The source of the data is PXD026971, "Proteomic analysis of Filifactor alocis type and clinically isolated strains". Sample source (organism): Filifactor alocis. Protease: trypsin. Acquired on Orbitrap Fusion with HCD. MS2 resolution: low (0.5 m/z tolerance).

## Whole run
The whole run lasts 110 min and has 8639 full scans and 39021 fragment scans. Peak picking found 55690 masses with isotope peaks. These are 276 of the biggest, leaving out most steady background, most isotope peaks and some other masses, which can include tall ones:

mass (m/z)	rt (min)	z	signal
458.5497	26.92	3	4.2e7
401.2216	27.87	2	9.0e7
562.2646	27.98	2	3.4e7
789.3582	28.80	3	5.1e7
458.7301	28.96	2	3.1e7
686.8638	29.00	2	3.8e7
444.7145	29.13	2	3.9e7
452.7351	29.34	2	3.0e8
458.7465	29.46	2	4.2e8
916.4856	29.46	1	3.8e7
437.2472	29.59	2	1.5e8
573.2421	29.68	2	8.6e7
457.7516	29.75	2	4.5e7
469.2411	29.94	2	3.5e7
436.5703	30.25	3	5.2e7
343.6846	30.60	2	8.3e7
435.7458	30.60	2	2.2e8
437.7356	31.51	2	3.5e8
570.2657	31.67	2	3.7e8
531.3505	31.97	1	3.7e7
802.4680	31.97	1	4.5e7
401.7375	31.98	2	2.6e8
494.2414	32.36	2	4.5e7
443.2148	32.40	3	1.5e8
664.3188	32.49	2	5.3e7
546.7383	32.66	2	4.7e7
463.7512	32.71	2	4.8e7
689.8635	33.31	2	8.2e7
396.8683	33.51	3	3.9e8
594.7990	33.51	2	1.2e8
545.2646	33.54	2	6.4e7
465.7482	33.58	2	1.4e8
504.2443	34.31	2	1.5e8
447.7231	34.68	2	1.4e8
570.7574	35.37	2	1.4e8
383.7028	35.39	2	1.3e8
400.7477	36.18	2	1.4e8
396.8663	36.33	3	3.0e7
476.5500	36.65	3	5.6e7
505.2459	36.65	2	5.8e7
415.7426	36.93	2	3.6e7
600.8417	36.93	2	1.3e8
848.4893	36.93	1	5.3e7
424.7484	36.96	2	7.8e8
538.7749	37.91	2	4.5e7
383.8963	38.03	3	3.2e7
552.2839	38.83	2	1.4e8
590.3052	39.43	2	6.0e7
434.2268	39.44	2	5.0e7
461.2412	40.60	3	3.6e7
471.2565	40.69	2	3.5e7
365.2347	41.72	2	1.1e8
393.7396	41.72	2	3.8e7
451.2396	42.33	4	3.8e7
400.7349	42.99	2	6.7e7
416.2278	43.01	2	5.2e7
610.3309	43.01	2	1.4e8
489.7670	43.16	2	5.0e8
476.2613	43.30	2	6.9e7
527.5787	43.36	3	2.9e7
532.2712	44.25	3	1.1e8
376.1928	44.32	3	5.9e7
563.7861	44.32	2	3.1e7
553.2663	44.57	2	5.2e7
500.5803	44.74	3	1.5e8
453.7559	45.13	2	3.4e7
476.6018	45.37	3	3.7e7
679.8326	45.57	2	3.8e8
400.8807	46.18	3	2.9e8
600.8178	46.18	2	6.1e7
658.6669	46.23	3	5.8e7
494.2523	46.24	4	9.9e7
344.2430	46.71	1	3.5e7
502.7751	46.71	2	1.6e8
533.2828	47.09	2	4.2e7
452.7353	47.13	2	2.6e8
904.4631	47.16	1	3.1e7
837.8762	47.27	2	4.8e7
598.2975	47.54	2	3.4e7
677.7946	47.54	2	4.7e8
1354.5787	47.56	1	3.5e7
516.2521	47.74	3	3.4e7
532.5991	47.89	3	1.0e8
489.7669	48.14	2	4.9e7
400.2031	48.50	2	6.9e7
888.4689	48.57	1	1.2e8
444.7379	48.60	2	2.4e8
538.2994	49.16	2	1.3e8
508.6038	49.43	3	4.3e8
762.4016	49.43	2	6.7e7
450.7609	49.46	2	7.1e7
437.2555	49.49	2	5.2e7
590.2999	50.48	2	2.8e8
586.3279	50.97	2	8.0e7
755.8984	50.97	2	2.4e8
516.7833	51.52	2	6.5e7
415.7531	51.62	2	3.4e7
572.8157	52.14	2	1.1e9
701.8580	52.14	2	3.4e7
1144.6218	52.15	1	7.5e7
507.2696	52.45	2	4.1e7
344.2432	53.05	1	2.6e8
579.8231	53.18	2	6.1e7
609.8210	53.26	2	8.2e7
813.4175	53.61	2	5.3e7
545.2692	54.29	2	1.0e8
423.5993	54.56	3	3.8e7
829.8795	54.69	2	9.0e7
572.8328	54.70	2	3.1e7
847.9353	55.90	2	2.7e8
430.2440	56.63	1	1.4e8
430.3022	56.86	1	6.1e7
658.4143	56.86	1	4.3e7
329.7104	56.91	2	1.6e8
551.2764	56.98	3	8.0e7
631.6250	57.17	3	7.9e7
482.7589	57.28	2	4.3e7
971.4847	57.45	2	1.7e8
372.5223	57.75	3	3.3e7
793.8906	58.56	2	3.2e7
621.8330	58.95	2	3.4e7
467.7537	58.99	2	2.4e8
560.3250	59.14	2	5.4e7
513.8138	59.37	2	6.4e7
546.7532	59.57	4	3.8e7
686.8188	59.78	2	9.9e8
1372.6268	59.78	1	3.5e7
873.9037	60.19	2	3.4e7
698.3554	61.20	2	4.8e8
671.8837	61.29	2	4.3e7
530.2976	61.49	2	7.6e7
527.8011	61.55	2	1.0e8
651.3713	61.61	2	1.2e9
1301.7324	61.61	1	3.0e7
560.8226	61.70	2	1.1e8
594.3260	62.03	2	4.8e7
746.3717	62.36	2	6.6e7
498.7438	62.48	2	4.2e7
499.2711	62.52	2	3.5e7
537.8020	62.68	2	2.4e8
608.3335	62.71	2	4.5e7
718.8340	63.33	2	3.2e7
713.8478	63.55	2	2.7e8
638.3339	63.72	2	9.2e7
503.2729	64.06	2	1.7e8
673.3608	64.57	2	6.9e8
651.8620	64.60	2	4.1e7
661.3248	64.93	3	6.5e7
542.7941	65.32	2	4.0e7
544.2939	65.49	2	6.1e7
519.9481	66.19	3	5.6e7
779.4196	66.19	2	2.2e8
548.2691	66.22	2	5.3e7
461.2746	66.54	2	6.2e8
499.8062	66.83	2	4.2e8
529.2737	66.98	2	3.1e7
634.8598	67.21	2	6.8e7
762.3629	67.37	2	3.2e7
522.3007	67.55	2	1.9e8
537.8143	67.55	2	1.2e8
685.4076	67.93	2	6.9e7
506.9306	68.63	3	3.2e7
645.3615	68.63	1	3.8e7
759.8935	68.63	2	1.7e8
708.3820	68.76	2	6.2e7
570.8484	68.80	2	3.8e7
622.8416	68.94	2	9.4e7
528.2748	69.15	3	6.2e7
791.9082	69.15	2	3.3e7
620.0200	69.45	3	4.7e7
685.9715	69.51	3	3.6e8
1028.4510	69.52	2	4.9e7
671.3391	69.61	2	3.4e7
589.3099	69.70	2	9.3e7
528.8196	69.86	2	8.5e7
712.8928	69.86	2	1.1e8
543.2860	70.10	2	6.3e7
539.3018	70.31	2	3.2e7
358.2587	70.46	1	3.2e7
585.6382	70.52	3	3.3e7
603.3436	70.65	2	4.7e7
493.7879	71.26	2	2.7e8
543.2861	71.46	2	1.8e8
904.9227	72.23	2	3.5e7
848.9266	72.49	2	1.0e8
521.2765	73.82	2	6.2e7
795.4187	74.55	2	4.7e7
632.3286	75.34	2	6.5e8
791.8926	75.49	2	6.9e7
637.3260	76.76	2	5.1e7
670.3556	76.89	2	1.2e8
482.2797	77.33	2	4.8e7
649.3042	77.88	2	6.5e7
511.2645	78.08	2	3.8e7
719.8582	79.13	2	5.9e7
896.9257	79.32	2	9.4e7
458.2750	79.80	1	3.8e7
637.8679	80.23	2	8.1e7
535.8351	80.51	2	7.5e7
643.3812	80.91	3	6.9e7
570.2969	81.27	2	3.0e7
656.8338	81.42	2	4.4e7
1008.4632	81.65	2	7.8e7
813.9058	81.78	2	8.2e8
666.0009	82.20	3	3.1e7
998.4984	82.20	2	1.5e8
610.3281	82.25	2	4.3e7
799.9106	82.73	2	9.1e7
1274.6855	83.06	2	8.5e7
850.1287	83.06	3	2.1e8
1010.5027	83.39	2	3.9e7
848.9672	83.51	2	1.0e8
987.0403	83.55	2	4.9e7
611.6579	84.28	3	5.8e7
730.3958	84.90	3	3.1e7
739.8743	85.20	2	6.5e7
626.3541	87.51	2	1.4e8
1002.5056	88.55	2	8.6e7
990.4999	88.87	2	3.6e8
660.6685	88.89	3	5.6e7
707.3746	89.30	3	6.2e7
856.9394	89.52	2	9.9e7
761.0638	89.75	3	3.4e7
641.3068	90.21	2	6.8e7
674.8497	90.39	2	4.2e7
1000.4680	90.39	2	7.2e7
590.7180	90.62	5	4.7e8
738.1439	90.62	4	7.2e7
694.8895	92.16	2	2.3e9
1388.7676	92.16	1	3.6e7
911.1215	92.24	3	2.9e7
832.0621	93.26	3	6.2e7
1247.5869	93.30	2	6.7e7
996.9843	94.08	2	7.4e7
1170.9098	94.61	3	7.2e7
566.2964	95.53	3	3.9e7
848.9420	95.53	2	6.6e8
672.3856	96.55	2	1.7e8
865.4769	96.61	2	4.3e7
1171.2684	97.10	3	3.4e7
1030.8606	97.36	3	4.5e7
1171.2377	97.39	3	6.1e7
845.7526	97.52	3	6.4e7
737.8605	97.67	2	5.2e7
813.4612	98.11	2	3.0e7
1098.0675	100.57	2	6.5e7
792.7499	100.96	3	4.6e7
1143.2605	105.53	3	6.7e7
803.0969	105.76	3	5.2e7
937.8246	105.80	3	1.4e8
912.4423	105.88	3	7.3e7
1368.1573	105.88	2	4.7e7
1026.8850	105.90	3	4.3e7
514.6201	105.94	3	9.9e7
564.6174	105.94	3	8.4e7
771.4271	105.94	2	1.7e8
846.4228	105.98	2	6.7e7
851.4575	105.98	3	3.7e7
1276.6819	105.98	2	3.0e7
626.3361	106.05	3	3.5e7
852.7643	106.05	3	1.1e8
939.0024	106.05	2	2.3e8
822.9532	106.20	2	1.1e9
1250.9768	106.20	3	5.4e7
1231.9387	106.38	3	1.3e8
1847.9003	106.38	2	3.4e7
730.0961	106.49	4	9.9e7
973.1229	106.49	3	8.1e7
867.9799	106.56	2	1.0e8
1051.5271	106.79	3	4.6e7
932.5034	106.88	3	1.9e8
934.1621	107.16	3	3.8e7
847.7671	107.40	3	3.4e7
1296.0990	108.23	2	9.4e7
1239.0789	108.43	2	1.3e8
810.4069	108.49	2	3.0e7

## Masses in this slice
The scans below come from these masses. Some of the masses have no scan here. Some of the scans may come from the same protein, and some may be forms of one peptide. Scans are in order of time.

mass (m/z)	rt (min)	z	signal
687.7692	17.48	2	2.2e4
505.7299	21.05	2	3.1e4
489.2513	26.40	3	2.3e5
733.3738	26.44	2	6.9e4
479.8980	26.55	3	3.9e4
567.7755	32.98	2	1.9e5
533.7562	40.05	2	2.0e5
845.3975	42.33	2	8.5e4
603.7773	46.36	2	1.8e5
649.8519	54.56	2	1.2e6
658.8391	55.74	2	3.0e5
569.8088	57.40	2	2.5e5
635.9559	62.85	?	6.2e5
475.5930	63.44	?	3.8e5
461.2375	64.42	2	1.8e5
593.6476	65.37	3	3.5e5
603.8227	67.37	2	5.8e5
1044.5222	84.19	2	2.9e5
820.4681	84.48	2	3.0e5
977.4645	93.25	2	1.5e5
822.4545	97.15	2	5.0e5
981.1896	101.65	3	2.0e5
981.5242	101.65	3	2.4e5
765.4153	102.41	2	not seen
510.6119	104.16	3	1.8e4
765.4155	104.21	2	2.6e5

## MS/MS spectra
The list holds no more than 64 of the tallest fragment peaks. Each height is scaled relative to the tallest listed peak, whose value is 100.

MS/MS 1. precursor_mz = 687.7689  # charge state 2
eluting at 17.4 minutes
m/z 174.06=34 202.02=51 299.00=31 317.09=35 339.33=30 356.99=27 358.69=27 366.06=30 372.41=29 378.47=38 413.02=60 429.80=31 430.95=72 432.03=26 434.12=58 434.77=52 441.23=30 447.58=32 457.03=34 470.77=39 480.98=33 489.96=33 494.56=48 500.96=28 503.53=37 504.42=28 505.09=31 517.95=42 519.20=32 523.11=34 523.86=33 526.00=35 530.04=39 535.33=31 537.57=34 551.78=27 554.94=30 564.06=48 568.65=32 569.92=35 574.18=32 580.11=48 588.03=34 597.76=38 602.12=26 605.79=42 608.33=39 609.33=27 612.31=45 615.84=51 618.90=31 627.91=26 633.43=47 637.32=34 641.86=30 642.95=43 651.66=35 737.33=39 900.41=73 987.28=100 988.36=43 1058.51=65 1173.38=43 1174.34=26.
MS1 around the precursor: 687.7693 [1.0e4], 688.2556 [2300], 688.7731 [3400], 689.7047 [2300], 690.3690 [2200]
Leading candidate: NSDASYEDDSGSK
Estimated confidence: 98%
Other candidates: nothing close
Assigned peaks: 174.06 is a2, 202.02 is b2, 317.09 is b3, 378.47 is y4, 530.04 is y10 2+, 608.33 is y6, 737.33 is y7, 900.41 is y8, 987.28 is y9, 988.36 is y9 M+1, 1058.51 is y10, 1173.38 is y11, 1174.34 is y11 M+1

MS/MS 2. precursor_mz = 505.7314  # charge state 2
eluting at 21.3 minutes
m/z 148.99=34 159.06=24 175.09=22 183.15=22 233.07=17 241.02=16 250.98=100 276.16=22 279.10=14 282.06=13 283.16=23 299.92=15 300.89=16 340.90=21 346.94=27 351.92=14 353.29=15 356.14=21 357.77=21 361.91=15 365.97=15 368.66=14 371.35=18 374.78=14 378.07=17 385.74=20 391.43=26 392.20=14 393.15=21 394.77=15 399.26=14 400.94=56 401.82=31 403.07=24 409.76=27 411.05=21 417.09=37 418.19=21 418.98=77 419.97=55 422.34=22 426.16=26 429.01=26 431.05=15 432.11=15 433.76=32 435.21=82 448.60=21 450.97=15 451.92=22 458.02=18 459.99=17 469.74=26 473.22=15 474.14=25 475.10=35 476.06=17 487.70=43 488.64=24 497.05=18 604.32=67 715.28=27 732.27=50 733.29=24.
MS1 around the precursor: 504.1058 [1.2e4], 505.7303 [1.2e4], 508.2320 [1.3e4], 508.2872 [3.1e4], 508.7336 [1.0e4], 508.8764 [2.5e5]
Leading candidate: DYQEQATR
Estimated confidence: 95%
Other candidates: nothing close
Assigned peaks: 175.09 is y1, 250.98 is a2, 276.16 is y2, 279.10 is b2, 346.94 is y3, 475.10 is y4, 604.32 is y5, 732.27 is y6, 733.29 is y6 M+1

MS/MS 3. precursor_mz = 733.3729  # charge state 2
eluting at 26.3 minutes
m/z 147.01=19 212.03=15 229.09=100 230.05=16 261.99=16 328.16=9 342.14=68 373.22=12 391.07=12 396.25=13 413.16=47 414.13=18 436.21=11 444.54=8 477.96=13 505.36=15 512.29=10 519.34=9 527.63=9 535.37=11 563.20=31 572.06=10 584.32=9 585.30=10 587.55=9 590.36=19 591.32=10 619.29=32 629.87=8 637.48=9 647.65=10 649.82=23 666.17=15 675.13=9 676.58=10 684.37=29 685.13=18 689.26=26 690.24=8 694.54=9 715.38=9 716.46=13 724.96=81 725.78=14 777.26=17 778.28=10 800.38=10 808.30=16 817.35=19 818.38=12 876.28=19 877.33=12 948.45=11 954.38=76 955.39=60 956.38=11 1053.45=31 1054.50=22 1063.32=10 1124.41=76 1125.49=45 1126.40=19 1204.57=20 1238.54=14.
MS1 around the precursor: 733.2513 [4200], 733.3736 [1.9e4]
Leading candidate: NNIAVHQVAQEDK
Estimated confidence: 99%
Other candidates: nothing close
Assigned peaks: 147.01 is y1, 212.03 is b2-NH3, 229.09 is b2, 261.99 is y2, 342.14 is b3, 391.07 is y3, 413.16 is b4, 414.13 is b4 M+1, 477.96 is y8 2+, 512.29 is b5, 563.20 is y10 2+, 590.36 is y5, 619.29 is y11 2+, 676.58 is y12 2+, 689.26 is y6, 690.24 is y6 M+1, 777.26 is b7, 778.28 is b7 M+1, 817.35 is y7, 818.38 is y7 M+1, 876.28 is b8, 877.33 is b8 M+1, 954.38 is y8, 1053.45 is y9, 1054.50 is y9 M+1, 1124.41 is y10, 1125.49 is y10 M+1, 1204.57 is b11

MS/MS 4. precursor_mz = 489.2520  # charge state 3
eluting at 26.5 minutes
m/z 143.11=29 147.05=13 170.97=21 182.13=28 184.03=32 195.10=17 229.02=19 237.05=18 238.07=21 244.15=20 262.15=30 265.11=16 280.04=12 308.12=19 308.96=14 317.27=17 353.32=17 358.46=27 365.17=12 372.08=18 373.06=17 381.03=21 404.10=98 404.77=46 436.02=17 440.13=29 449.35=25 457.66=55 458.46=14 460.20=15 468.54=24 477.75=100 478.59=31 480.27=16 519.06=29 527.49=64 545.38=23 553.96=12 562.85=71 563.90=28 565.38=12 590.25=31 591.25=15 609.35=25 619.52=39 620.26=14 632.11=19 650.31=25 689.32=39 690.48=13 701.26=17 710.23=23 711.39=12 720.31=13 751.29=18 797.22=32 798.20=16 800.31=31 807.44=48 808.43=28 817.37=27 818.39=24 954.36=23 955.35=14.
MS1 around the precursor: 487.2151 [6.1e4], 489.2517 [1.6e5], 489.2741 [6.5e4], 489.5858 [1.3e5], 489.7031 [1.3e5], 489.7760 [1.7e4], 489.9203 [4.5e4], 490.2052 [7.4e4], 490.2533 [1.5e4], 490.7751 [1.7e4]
Same neutral mass as scan 3, in a different charge state and at about the same time. The peaks in common include scan 3's y2, y5, y6, y7, y8, y8 2+, y10 2+ and y11 2+.
Leading candidate: NNIAVHQVAQEDK
Estimated confidence: 99%
Other candidates: nothing close
Assigned peaks: 147.05 is y1, 229.02 is b2, 244.15 is y2-H2O, 262.15 is y2, 477.75 is y8 2+, 527.49 is y9 2+, 562.85 is y10 2+, 590.25 is y5, 591.25 is y5 M+1, 619.52 is y11 2+, 689.32 is y6, 690.48 is y6 M+1, 817.37 is y7, 954.36 is y8, 955.35 is y8 M+1

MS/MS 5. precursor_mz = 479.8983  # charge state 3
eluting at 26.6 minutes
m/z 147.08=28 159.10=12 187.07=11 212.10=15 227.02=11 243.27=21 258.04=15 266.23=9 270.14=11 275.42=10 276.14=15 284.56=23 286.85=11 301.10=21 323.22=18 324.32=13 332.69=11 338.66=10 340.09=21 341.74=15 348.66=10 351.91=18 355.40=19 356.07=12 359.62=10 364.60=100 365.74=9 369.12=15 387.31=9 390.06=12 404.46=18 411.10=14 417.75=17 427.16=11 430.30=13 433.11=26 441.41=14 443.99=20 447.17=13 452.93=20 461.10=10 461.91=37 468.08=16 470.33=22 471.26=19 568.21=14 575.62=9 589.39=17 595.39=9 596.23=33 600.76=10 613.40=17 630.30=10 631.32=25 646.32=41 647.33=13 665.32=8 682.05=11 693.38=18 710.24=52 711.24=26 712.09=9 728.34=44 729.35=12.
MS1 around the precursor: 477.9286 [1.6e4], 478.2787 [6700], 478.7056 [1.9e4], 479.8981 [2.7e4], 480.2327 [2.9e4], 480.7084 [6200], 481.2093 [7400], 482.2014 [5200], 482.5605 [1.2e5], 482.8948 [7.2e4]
Leading candidate: M[Oxidation]REYNPNQIEK
Estimated confidence: 99%
Other candidates: nothing close
Assigned peaks: 147.08 is y1, 276.14 is y2, 364.60 is y6 2+, 433.11 is b3, 568.21 is a4 or y9 2+, 596.23 is b4, 631.32 is y5, 646.32 is b10 2+ or y10 2+, 710.24 is b5, 711.24 is b5 M+1, 728.34 is y6, 729.35 is y6 M+1

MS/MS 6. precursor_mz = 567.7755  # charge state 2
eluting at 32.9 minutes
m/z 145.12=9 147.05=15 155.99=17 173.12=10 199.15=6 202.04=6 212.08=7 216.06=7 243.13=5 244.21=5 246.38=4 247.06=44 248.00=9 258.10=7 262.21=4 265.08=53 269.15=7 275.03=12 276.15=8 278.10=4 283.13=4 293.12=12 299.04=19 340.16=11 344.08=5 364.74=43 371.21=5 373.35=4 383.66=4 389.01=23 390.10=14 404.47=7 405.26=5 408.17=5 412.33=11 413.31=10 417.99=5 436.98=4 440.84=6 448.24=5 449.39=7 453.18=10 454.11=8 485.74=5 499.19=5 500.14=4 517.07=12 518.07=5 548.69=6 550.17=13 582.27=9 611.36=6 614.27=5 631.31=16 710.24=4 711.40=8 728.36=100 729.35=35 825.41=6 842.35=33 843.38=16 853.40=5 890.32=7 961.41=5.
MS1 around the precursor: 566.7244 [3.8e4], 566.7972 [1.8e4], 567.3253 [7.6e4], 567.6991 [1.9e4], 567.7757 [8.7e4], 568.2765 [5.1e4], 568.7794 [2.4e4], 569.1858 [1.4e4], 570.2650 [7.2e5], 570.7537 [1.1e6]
Compared with scan 5, this peptide measures about 303.14 Da lighter. Recurring here: that scan's y1, y2, y5, y6 and y6 2+. Moved by the same mass: scan 5's b4 to 293.12 (b2 here).
Leading candidate: EYNPNQIEK
Estimated confidence: 99%
Other candidates: nothing close
Assigned peaks: 147.05 is y1, 258.10 is y2-H2O, 265.08 is a2, 275.03 is b2-H2O, 276.15 is y2, 293.12 is b2, 364.74 is y6 2+, 371.21 is y3-H2O, 389.01 is b3-H2O, 499.19 is y4-H2O, 614.27 is y5-NH3, 631.31 is y5, 710.24 is y6-H2O, 711.40 is y6-NH3, 728.36 is y6, 729.35 is y6 M+1, 825.41 is y7-NH3, 842.35 is y7, 843.38 is y7 M+1

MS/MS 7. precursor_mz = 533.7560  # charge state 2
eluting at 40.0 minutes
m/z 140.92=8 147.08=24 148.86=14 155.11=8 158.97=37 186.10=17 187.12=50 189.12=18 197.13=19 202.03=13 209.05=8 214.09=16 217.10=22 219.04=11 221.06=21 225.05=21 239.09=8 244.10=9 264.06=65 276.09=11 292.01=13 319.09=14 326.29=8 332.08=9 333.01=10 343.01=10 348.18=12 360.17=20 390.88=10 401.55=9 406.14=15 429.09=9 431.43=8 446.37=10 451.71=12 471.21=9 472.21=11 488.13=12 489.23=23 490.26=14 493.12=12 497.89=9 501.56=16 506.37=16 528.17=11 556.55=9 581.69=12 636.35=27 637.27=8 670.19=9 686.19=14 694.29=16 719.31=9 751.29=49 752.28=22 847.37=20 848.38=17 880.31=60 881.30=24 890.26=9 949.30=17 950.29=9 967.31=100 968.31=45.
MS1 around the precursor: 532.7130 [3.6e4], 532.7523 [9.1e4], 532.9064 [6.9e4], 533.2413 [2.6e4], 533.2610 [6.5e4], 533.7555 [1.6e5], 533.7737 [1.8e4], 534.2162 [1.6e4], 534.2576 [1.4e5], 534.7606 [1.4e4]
Leading candidate: VSEDFENVK
Estimated confidence: 99%
Other candidates: nothing close
Assigned peaks: 147.08 is y1, 158.97 is a2, 187.12 is b2, 360.17 is y3, 471.21 is y4-H2O, 472.21 is y4-NH3, 489.23 is y4, 636.35 is y5, 637.27 is y5 M+1, 751.29 is y6, 752.28 is y6 M+1, 880.31 is y7, 881.30 is y7 M+1, 967.31 is y8, 968.31 is y8 M+1

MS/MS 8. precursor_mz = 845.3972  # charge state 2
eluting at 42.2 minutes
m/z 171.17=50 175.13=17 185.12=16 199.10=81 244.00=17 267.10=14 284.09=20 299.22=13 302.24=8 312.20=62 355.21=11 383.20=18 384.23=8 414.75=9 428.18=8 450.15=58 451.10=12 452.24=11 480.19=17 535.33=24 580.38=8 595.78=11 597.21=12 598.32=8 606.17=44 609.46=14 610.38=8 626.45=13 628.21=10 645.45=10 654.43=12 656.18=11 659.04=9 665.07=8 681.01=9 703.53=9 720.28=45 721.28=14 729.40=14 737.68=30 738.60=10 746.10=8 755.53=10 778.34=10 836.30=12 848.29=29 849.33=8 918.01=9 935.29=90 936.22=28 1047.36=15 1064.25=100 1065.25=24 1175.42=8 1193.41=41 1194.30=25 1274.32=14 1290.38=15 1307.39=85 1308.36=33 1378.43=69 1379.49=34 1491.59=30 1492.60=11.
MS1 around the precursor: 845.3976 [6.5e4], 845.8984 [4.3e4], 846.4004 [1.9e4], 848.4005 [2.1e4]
Leading candidate: VVLANEESQNGVC[Carbamidomethyl]DR
Estimated confidence: 99%
Other candidates: nothing close
Assigned peaks: 171.17 is a2, 175.13 is y1, 199.10 is b2, 284.09 is a3, 312.20 is b3, 355.21 is a4, 383.20 is b4, 450.15 is y3, 451.10 is y3 M+1, 480.19 is b5-NH3, 597.21 is y10 2+, 606.17 is y5, 654.43 is y11 2+, 720.28 is y6, 721.28 is y6 M+1, 836.30 is precursor-H2O 2+, 848.29 is y7, 849.33 is y7 M+1, 935.29 is y8, 936.22 is y8 M+1, 1047.36 is y9-NH3, 1064.25 is y9, 1065.25 is y9 M+1, 1175.42 is y10-H2O, 1193.41 is y10, 1194.30 is y10 M+1, 1290.38 is y11-NH3, 1307.39 is y11, 1308.36 is y11 M+1, 1378.43 is y12, 1379.49 is y12 M+1, 1491.59 is y13, 1492.60 is y13 M+1

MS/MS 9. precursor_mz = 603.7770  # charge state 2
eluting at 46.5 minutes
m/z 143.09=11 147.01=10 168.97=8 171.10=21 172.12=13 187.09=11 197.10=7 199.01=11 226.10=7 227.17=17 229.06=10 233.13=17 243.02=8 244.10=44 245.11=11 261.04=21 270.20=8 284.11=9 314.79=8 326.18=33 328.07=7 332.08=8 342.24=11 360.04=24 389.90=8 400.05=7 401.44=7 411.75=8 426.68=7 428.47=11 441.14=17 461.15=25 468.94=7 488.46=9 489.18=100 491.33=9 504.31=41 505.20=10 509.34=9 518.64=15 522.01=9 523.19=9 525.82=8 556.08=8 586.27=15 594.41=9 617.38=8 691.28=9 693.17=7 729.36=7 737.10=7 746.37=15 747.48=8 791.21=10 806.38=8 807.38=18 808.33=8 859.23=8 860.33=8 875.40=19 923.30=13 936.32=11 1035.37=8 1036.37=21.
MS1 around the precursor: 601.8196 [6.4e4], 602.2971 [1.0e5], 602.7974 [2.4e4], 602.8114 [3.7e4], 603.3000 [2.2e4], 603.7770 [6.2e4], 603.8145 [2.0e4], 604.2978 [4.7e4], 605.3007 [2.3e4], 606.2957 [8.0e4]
Leading candidate: GNC[Carbamidomethyl]EEIPYPK
Estimated confidence: 99%
Other candidates: nothing close
Assigned peaks: 147.01 is y1, 226.10 is y2-H2O, 227.17 is y2-NH3, 244.10 is y2, 332.08 is b3, 461.15 is b4, 504.31 is y4, 505.20 is y4 M+1, 617.38 is y5, 729.36 is y6-NH3, 746.37 is y6, 747.48 is y6 M+1, 875.40 is y7, 1035.37 is y8

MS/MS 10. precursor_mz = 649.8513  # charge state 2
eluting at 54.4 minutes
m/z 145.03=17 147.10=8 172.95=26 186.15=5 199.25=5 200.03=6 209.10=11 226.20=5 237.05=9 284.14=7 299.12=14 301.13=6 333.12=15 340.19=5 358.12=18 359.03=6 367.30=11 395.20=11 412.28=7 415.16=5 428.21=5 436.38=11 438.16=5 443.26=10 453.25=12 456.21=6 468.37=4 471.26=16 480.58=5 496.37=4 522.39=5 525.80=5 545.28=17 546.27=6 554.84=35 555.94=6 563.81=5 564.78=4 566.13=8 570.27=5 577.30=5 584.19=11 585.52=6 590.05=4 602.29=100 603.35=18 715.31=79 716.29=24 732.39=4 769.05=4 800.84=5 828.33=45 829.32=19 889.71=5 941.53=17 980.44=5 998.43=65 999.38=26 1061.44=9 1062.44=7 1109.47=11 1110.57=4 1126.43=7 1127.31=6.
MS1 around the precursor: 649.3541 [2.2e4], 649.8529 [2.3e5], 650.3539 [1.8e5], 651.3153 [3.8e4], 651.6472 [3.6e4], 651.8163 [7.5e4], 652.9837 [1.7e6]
Leading candidate: TAQGLILGPDGEK
Estimated confidence: 99%
Other candidates: nothing close
Assigned peaks: 145.03 is a2, 147.10 is y1, 172.95 is b2, 284.14 is b3-NH3, 301.13 is b3, 333.12 is y3, 340.19 is b4-H2O, 358.12 is b4, 359.03 is b4 M+1, 443.26 is a5, 453.25 is b5-H2O, 471.26 is b5, 545.28 is y5, 546.27 is y5 M+1, 554.84 is y11-H2O 2+, 563.81 is y11 2+, 566.13 is b6-H2O, 584.19 is b6, 602.29 is y6, 603.35 is y6 M+1, 715.31 is y7, 716.29 is y7 M+1, 828.33 is y8, 829.32 is y8 M+1, 941.53 is y9, 980.44 is y10-H2O, 998.43 is y10, 999.38 is y10 M+1, 1109.47 is y11-NH3, 1110.57 is y11-NH3 M+1, 1126.43 is y11, 1127.31 is y11 M+1

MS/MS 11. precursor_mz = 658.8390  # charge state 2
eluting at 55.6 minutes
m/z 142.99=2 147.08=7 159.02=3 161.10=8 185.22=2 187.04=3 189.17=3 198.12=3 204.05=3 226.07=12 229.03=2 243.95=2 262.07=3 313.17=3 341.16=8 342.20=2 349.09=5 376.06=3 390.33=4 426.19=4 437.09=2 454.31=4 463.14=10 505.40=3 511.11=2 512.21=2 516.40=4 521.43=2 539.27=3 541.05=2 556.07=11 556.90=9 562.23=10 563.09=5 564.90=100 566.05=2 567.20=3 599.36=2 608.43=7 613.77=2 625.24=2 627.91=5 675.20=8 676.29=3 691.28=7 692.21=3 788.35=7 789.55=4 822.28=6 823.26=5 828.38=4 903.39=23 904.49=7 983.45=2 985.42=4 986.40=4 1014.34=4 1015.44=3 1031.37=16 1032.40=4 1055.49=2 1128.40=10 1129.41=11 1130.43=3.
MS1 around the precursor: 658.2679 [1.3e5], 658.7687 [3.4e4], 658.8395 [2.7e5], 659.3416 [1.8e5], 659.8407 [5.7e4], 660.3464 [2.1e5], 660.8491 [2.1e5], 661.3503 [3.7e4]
Leading candidate: TSPQDILVNSDK
Estimated confidence: 99%
Other candidates: nothing close
Assigned peaks: 147.08 is y1, 161.10 is a2, 262.07 is y2, 349.09 is y3, 463.14 is y4, 511.11 is b5-H2O, 512.21 is b5-NH3, 562.23 is y5, 563.09 is y5 M+1, 564.90 is y10 2+, 625.24 is b6-NH3, 675.20 is y6, 676.29 is y6 M+1, 788.35 is y7, 789.55 is y7 M+1, 903.39 is y8, 904.49 is y8 M+1, 1014.34 is y9-NH3, 1015.44 is y9-NH3 M+1, 1031.37 is y9, 1032.40 is y9 M+1, 1055.49 is b10, 1128.40 is y10

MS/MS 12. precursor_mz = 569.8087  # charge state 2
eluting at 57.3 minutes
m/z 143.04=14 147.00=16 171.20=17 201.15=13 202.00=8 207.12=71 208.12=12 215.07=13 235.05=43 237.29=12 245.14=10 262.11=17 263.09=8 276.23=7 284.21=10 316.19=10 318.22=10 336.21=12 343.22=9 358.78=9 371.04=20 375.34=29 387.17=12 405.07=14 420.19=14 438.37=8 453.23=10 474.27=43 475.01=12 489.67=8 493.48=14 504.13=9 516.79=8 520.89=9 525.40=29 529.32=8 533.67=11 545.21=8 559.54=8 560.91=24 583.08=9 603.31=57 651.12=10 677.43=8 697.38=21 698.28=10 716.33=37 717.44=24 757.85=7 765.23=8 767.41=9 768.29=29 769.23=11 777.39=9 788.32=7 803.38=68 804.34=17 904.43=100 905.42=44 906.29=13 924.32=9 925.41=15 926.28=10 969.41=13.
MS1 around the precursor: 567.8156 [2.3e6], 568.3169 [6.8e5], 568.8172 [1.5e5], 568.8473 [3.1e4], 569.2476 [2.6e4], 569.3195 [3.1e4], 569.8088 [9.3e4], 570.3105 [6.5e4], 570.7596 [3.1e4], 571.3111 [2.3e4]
Leading candidate: AYTSLEVISR
Estimated confidence: 99%
Other candidates: nothing close
Assigned peaks: 207.12 is a2, 235.05 is b2, 262.11 is y2, 336.21 is b3, 358.78 is y6 2+, 405.07 is b4-H2O, 474.27 is y4, 560.91 is precursor-H2O 2+, 603.31 is y5, 716.33 is y6, 803.38 is y7, 804.34 is y7 M+1, 904.43 is y8, 905.42 is y8 M+1

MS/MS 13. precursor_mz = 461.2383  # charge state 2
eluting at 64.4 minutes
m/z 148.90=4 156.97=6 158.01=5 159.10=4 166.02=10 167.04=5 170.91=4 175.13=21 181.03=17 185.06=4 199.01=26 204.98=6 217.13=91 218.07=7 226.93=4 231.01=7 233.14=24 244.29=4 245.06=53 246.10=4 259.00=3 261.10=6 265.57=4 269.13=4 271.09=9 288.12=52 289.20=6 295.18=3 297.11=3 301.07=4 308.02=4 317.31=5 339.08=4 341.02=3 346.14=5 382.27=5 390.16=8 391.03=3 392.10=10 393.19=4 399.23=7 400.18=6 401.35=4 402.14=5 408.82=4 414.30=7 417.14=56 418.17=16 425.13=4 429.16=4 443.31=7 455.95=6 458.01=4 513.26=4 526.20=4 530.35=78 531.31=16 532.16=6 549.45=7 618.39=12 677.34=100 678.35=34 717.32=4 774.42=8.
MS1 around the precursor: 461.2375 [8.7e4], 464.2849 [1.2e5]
Leading candidate: DEFIEIR
Estimated confidence: 99%
Other candidates: nothing close
Assigned peaks: 175.13 is y1, 217.13 is a2, 245.06 is b2, 271.09 is y2-NH3, 288.12 is y2, 392.10 is b3, 393.19 is b3 M+1, 399.23 is y3-H2O, 417.14 is y3, 418.17 is y3 M+1, 513.26 is y4-NH3, 530.35 is y4, 531.31 is y4 M+1, 677.34 is y5, 678.35 is y5 M+1

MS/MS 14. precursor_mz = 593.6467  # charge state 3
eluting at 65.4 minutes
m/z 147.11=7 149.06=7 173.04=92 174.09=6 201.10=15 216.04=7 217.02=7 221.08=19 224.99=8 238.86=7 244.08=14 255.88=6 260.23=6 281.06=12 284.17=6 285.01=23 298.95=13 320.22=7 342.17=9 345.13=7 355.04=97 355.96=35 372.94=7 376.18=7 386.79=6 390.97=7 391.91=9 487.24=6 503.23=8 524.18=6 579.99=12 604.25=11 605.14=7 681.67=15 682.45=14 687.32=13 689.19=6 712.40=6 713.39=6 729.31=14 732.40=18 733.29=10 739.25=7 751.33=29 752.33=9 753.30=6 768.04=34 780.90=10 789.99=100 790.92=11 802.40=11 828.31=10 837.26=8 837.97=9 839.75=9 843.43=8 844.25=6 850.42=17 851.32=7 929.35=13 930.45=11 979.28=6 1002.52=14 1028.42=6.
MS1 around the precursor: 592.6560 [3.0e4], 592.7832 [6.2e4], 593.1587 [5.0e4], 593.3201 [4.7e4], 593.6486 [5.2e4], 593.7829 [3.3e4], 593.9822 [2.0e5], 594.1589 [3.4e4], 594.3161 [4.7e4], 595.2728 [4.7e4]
Leading candidate: TVTDRNIEVFTDQLK
Estimated confidence: 99%
Other candidates: nothing close
Assigned peaks: 147.11 is y1, 173.04 is a2, 201.10 is b2, 260.23 is y2, 284.17 is b3-H2O, 376.18 is y6 2+, 391.91 is b7-H2O 2+, 503.23 is y4, 604.25 is y5, 681.67 is y11 2+, 687.32 is b6, 739.25 is y12 2+, 751.33 is y6, 752.33 is y6 M+1, 780.90 is y13-H2O 2+, 789.99 is y13 2+, 839.75 is y14 2+, 850.42 is y7, 851.32 is y7 M+1, 929.35 is b8, 1028.42 is b9

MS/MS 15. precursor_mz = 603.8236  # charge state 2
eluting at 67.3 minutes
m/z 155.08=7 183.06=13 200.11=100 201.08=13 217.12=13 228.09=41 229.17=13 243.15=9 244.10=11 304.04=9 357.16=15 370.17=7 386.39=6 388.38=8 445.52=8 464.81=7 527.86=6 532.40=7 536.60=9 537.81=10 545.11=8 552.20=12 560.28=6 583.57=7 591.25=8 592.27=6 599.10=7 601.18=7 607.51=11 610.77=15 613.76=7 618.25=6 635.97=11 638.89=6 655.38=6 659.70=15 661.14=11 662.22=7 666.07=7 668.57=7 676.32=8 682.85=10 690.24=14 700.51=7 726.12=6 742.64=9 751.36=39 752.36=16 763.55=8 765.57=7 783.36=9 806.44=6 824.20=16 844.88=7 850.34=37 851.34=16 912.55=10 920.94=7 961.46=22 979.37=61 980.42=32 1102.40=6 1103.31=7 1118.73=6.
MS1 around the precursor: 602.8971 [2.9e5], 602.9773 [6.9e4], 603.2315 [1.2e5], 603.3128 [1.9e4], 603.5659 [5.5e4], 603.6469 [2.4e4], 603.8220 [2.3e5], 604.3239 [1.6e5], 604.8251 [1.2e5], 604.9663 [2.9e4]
Leading candidate: NIEVFTDQLK
Estimated confidence: 45%
Other candidates: nothing close
Assigned peaks: 200.11 is a2, 228.09 is b2, 243.15 is y2-NH3, 357.16 is b3, 370.17 is y3-H2O, 388.38 is y3, 537.81 is y9-H2O 2+, 676.32 is a6, 751.36 is y6, 752.36 is y6 M+1, 850.34 is y7, 851.34 is y7 M+1, 961.46 is y8-H2O, 979.37 is y8, 980.42 is y8 M+1

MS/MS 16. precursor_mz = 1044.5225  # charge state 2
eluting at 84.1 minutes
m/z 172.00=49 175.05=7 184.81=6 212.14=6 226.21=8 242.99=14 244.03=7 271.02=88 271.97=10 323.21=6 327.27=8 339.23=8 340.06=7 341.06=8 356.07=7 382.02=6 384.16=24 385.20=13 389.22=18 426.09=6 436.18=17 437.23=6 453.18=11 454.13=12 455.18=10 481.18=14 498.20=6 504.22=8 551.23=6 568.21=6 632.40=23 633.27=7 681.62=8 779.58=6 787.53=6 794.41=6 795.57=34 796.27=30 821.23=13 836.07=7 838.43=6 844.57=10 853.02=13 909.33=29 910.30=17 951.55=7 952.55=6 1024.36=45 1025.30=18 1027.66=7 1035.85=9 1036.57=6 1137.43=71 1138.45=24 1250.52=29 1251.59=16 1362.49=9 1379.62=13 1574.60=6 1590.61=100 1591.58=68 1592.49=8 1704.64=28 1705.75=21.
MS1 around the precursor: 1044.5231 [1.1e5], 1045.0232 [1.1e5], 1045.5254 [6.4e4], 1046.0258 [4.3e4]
Leading candidate: GNVINPNEIIDNYGADTLR
Estimated confidence: 99%
Other candidates: nothing close
Assigned peaks: 172.00 is b2, 175.05 is y1, 242.99 is a3, 271.02 is b3, 356.07 is a4, 384.16 is b4, 389.22 is y3, 481.18 is b5-NH3, 498.20 is b5, 504.22 is y4, 632.40 is y6, 633.27 is y6 M+1, 795.57 is y14 2+, 821.23 is b8-NH3, 838.43 is b8, 853.02 is y15 2+, 909.33 is y8, 910.30 is y8 M+1, 951.55 is b9, 1024.36 is y9, 1025.30 is y9 M+1, 1036.57 is a10, 1137.43 is y10, 1138.45 is y10 M+1, 1250.52 is y11, 1251.59 is y11 M+1, 1362.49 is y12-NH3, 1379.62 is y12, 1590.61 is y14, 1591.58 is y14 M+1, 1704.64 is y15, 1705.75 is y15 M+1

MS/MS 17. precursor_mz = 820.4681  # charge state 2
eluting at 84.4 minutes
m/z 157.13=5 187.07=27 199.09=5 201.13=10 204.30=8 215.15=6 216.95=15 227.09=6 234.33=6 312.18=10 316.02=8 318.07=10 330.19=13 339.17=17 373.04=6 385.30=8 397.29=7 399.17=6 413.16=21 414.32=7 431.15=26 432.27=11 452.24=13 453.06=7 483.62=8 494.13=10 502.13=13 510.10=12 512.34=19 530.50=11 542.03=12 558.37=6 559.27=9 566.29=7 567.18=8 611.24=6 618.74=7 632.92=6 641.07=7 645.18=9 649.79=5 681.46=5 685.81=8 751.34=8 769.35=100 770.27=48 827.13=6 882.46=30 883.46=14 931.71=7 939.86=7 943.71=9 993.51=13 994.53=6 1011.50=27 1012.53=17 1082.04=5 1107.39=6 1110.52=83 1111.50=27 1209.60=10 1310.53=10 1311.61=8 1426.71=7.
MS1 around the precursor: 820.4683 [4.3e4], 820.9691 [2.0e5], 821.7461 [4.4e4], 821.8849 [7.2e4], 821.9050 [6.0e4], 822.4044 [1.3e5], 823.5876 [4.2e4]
Leading candidate: TIDTVVEIPIQINGK
Estimated confidence: 98%
Other candidates: nothing close
Assigned peaks: 187.07 is a2 or y2-NH3, 215.15 is b2, 312.18 is b3-H2O, 318.07 is y3, 330.19 is b3, 385.30 is y7 2+, 413.16 is b4-H2O or y4-H2O, 431.15 is b4 or y4, 502.13 is a5, 559.27 is y5, 611.24 is b6-H2O, 751.34 is y7-H2O, 769.35 is y7, 770.27 is y7 M+1, 882.46 is y8, 883.46 is y8 M+1, 993.51 is y9-H2O, 1011.50 is y9, 1012.53 is y9 M+1, 1110.52 is y10, 1111.50 is y10 M+1, 1209.60 is y11 or b11

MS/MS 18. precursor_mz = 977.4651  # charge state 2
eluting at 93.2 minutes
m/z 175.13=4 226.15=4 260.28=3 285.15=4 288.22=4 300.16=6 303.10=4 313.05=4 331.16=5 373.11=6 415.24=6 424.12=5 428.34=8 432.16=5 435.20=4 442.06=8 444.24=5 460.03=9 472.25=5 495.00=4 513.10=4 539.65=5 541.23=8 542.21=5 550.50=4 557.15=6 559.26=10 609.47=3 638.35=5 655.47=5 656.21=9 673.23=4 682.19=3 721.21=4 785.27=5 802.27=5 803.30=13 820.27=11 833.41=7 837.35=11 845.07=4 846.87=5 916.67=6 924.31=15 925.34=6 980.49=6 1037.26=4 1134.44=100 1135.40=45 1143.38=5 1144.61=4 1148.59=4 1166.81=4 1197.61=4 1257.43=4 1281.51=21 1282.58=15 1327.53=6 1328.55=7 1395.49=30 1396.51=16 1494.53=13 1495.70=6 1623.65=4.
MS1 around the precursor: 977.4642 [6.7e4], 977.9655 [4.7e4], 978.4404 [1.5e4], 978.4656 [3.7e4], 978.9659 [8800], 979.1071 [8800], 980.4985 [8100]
Leading candidate: SN[Deamidated]GAEVNFPISGTEDFLR
Estimated confidence: 95%
Other candidates: nothing close
Assigned peaks: 288.22 is y2, 303.10 is a4, 313.05 is b4-H2O, 432.16 is a5, 435.20 is y3, 442.06 is b5-H2O, 460.03 is b5, 541.23 is b6-H2O, 559.26 is b6, 656.21 is b7-NH3, 673.23 is b7, 802.27 is b8-H2O, 803.30 is b8-NH3 or y14-H2O 2+, 820.27 is b8, 837.35 is y7, 924.31 is y8, 925.34 is y8 M+1, 1134.44 is y10, 1135.40 is y10 M+1, 1257.43 is b13-H2O, 1281.51 is y11, 1282.58 is y11 M+1, 1395.49 is y12, 1396.51 is y12 M+1, 1494.53 is y13, 1495.70 is y13 M+1, 1623.65 is y14

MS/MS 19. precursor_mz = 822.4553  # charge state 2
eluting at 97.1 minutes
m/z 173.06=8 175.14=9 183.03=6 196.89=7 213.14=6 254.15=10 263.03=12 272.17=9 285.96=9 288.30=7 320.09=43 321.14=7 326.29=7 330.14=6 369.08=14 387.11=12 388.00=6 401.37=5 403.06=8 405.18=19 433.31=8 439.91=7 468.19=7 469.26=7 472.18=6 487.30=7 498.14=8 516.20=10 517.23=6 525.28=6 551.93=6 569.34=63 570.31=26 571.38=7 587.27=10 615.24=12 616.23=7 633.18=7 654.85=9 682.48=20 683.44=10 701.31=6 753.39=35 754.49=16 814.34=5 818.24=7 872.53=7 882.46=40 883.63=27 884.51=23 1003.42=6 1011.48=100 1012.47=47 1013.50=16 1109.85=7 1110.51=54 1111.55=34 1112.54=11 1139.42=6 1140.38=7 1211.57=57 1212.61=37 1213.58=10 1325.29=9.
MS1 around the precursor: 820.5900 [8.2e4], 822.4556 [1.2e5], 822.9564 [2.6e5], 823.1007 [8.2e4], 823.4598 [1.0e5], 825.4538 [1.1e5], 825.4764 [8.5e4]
Leading candidate: FDGLTVEEAIPAIIR
Estimated confidence: 99%
Other candidates: nothing close
Assigned peaks: 175.14 is y1, 263.03 is b2, 288.30 is y2, 320.09 is b3, 401.37 is y3, 405.18 is a4, 472.18 is y4, 516.20 is b5-H2O, 569.34 is y5, 570.31 is y5 M+1, 615.24 is b6-H2O, 633.18 is b6, 682.48 is y6, 683.44 is y6 M+1, 753.39 is y7, 754.49 is y7 M+1, 882.46 is y8, 883.63 is y8 M+1, 1011.48 is y9, 1012.47 is y9 M+1, 1110.51 is y10, 1111.55 is y10 M+1, 1211.57 is y11, 1212.61 is y11 M+1

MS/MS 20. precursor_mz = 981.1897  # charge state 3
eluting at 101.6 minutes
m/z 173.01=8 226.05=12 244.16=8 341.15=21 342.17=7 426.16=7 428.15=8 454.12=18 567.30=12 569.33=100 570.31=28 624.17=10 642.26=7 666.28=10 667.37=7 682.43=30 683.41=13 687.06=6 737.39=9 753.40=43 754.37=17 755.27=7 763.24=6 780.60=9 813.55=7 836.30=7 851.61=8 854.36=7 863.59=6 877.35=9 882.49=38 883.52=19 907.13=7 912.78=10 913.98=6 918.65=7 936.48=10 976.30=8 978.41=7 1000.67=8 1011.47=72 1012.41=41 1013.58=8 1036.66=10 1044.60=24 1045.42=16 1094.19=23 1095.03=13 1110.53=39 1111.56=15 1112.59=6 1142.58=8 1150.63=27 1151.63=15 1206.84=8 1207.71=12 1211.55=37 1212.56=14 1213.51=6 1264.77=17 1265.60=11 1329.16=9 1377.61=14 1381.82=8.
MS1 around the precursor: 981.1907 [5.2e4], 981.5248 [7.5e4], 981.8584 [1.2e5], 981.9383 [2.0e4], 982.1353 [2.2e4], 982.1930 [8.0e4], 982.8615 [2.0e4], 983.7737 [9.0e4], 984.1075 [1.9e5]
Relative to scan 19, this peptide measures about 1297.65 Da heavier. The peaks in common include scan 19's y5, y6, y7, y8, y9, y10 and y11.
Leading candidate: TSPQDILVNSDKFDGLTVEEAIPAIIR
Estimated confidence: 99%
Other candidates: nothing close
Assigned peaks: 569.33 is y5, 570.31 is y5 M+1, 624.17 is b6-H2O, 642.26 is b6, 682.43 is y6, 683.41 is y6 M+1, 737.39 is b7-H2O, 753.40 is y7, 754.37 is y7 M+1, 780.60 is b14 2+, 813.55 is y15-H2O 2+, 836.30 is b8-H2O, 854.36 is b8, 882.49 is y8, 883.52 is y8 M+1, 918.65 is y25 3+, 978.41 is y18-H2O 2+, 1011.47 is y9, 1012.41 is y9 M+1, 1044.60 is y19 2+, 1094.19 is y20 2+, 1110.53 is y10, 1111.56 is y10 M+1, 1150.63 is y21 2+, 1211.55 is y11, 1212.56 is y11 M+1, 1264.77 is y23 2+, 1329.16 is y24 2+, 1377.61 is y25 2+, 1381.82 is y13

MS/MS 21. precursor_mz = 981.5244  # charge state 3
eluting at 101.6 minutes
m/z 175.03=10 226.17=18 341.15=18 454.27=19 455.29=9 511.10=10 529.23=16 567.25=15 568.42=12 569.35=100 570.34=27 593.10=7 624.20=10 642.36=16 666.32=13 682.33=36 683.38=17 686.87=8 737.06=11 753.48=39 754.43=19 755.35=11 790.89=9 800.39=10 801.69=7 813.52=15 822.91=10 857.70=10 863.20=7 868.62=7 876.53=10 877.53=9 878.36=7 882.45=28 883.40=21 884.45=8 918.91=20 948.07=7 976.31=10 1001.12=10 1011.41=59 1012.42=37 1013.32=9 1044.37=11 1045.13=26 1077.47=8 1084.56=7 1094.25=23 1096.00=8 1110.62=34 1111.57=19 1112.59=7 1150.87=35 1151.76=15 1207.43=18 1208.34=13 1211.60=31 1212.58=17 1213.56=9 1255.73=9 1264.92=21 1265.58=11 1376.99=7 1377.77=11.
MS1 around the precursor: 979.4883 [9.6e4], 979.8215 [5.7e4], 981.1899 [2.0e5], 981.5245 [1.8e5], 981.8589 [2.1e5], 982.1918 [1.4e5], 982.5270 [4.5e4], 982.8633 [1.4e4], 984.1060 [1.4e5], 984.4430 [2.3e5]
Leading candidate: TSPQDILVNSDKFDGLTVEEAIPAIIR at M+1
Estimated confidence: 98%
Other candidates: nothing close
Assigned peaks: 175.03 is y1, 454.27 is y4-H2O, 511.10 is b5-H2O, 529.23 is b5, 569.35 is y5, 570.34 is y5 M+1, 642.36 is b6, 682.33 is y6, 683.38 is y6 M+1, 753.48 is y7, 754.43 is y7 M+1, 800.39 is b15-H2O 2+, 813.52 is y15-H2O 2+, 822.91 is y15 2+, 882.45 is y8, 1011.41 is y9, 1012.42 is y9 M+1, 1044.37 is y19 2+, 1094.25 is y20 2+, 1110.62 is y10, 1111.57 is y10 M+1, 1150.87 is y21 2+, 1207.43 is y22 2+, 1211.60 is y11, 1212.58 is y11 M+1, 1255.73 is y23-H2O 2+, 1264.92 is y23 2+, 1376.99 is y25 2+

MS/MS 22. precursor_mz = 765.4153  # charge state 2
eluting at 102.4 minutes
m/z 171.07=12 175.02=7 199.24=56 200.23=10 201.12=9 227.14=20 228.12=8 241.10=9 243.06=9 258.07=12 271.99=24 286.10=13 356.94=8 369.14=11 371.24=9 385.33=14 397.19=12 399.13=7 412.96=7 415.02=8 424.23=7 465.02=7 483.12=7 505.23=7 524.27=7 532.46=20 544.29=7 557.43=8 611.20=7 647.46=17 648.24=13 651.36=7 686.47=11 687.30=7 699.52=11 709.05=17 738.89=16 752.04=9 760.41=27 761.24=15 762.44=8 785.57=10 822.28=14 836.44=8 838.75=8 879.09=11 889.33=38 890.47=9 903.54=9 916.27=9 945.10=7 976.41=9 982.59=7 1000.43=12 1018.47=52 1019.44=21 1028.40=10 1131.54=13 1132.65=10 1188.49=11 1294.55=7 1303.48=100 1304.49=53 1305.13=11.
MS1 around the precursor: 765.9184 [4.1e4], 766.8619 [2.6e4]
Leading candidate: LLDGLEELDFLPR
Estimated confidence: 99%
Other candidates: nothing close
Assigned peaks: 175.02 is y1, 199.24 is a2, 227.14 is b2, 271.99 is y2, 371.24 is a4, 385.33 is y3, 399.13 is b4, 532.46 is y4, 557.43 is y9-H2O 2+, 647.46 is y5, 709.05 is y12 2+, 760.41 is y6, 761.24 is y6 M+1, 889.33 is y7, 890.47 is y7 M+1, 1000.43 is y8-H2O, 1018.47 is y8, 1019.44 is y8 M+1, 1131.54 is y9, 1132.65 is y9 M+1, 1188.49 is y10, 1303.48 is y11, 1304.49 is y11 M+1

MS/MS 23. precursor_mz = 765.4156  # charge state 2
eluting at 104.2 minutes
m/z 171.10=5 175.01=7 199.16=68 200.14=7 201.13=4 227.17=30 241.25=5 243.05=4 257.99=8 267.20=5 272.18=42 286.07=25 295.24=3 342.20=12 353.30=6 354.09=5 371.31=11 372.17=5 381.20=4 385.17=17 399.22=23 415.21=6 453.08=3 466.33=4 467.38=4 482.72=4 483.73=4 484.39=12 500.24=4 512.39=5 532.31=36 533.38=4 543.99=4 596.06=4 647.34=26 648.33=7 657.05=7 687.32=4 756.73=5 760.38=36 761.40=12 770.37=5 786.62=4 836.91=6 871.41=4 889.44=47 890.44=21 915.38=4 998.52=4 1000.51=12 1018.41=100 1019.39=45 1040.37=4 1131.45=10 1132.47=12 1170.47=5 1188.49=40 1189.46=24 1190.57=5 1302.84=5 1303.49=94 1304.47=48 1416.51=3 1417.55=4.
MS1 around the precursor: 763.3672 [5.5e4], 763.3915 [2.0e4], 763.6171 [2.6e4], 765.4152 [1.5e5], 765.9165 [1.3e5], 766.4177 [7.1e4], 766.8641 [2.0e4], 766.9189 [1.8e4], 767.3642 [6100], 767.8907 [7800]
The same precursor as scan 22, but 2 min later. Shared peaks include that scan's y4, y5, y6, y7, y8, y9, y10 and y11.
Leading candidate: LLDGLEELDFLPR
Estimated confidence: 99%
Other candidates: nothing close
Assigned peaks: 175.01 is y1, 199.16 is a2, 227.17 is b2, 272.18 is y2, 342.20 is b3, 371.31 is a4, 381.20 is b4-H2O, 385.17 is y3, 399.22 is b4, 484.39 is a5, 512.39 is b5, 532.31 is y4, 533.38 is y4 M+1, 647.34 is y5, 648.33 is y5 M+1, 760.38 is y6, 761.40 is y6 M+1, 770.37 is b7, 871.41 is y7-H2O, 889.44 is y7, 890.44 is y7 M+1, 998.52 is b9, 1000.51 is y8-H2O, 1018.41 is y8, 1019.39 is y8 M+1, 1131.45 is y9, 1188.49 is y10, 1189.46 is y10 M+1, 1303.49 is y11, 1304.47 is y11 M+1

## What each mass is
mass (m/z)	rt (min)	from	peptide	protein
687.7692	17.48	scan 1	NSDASYEDDSGSK	Uncharacterized protein (D6GRL1)
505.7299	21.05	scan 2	DYQEQATR	leuS
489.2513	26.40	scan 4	NNIAVHQVAQEDK	Uncharacterized protein (D6GRL1)
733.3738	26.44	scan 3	NNIAVHQVAQEDK	Uncharacterized protein (D6GRL1)
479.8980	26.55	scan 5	M[Oxidation]REYNPNQIEK	leuS
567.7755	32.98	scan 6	EYNPNQIEK	leuS
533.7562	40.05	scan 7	VSEDFENVK	leuS
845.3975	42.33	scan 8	VVLANEESQNGVC[Carbamidomethyl]DR	leuS
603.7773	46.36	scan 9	GNC[Carbamidomethyl]EEIPYPK	Uncharacterized protein (D6GRL1)
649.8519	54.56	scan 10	TAQGLILGPDGEK	leuS
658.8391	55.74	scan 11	TSPQDILVNSDK	leuS
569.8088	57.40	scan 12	AYTSLEVISR	leuS
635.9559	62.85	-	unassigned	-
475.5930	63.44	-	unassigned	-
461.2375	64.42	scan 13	DEFIEIR	Uncharacterized protein (D6GRL1)
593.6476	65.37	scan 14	TVTDRNIEVFTDQLK	leuS
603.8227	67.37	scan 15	NIEVFTDQLK (only a guess)	leuS, if the peptide is right
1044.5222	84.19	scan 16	GNVINPNEIIDNYGADTLR	leuS
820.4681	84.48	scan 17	TIDTVVEIPIQINGK	leuS
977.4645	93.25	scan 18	SN[Deamidated]GAEVNFPISGTEDFLR	leuS
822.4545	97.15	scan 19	FDGLTVEEAIPAIIR	leuS
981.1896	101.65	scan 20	TSPQDILVNSDKFDGLTVEEAIPAIIR	leuS
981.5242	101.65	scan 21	TSPQDILVNSDKFDGLTVEEAIPAIIR at M+1	leuS
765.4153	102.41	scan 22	LLDGLEELDFLPR	leuS
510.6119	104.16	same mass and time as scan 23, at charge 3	LLDGLEELDFLPR	leuS
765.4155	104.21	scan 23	LLDGLEELDFLPR	leuS

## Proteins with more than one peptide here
- Scans 1, 3, 4, 9 and 13: 4 peptides of Uncharacterized protein (HMPREF0389_00217, D6GRL1). These scans cover residues 36-61, 123-132 and 236-242 of its 248 residues.
- Scans 2, 5, 6, 7, 8, 10, 11, 12, 14, 16, 17, 18, 19, 20, 21, 22 and 23: 15 peptides of Leucine--tRNA ligase (leuS, D6GSH8). These scans cover residues 1-11, 55-64, 99-113, 164-178, 202-214, 226-243, 282-289, 375-401, 569-581, 587-605, 663-671 and 738-752 of its 803 residues. Scan 15 may belong here too.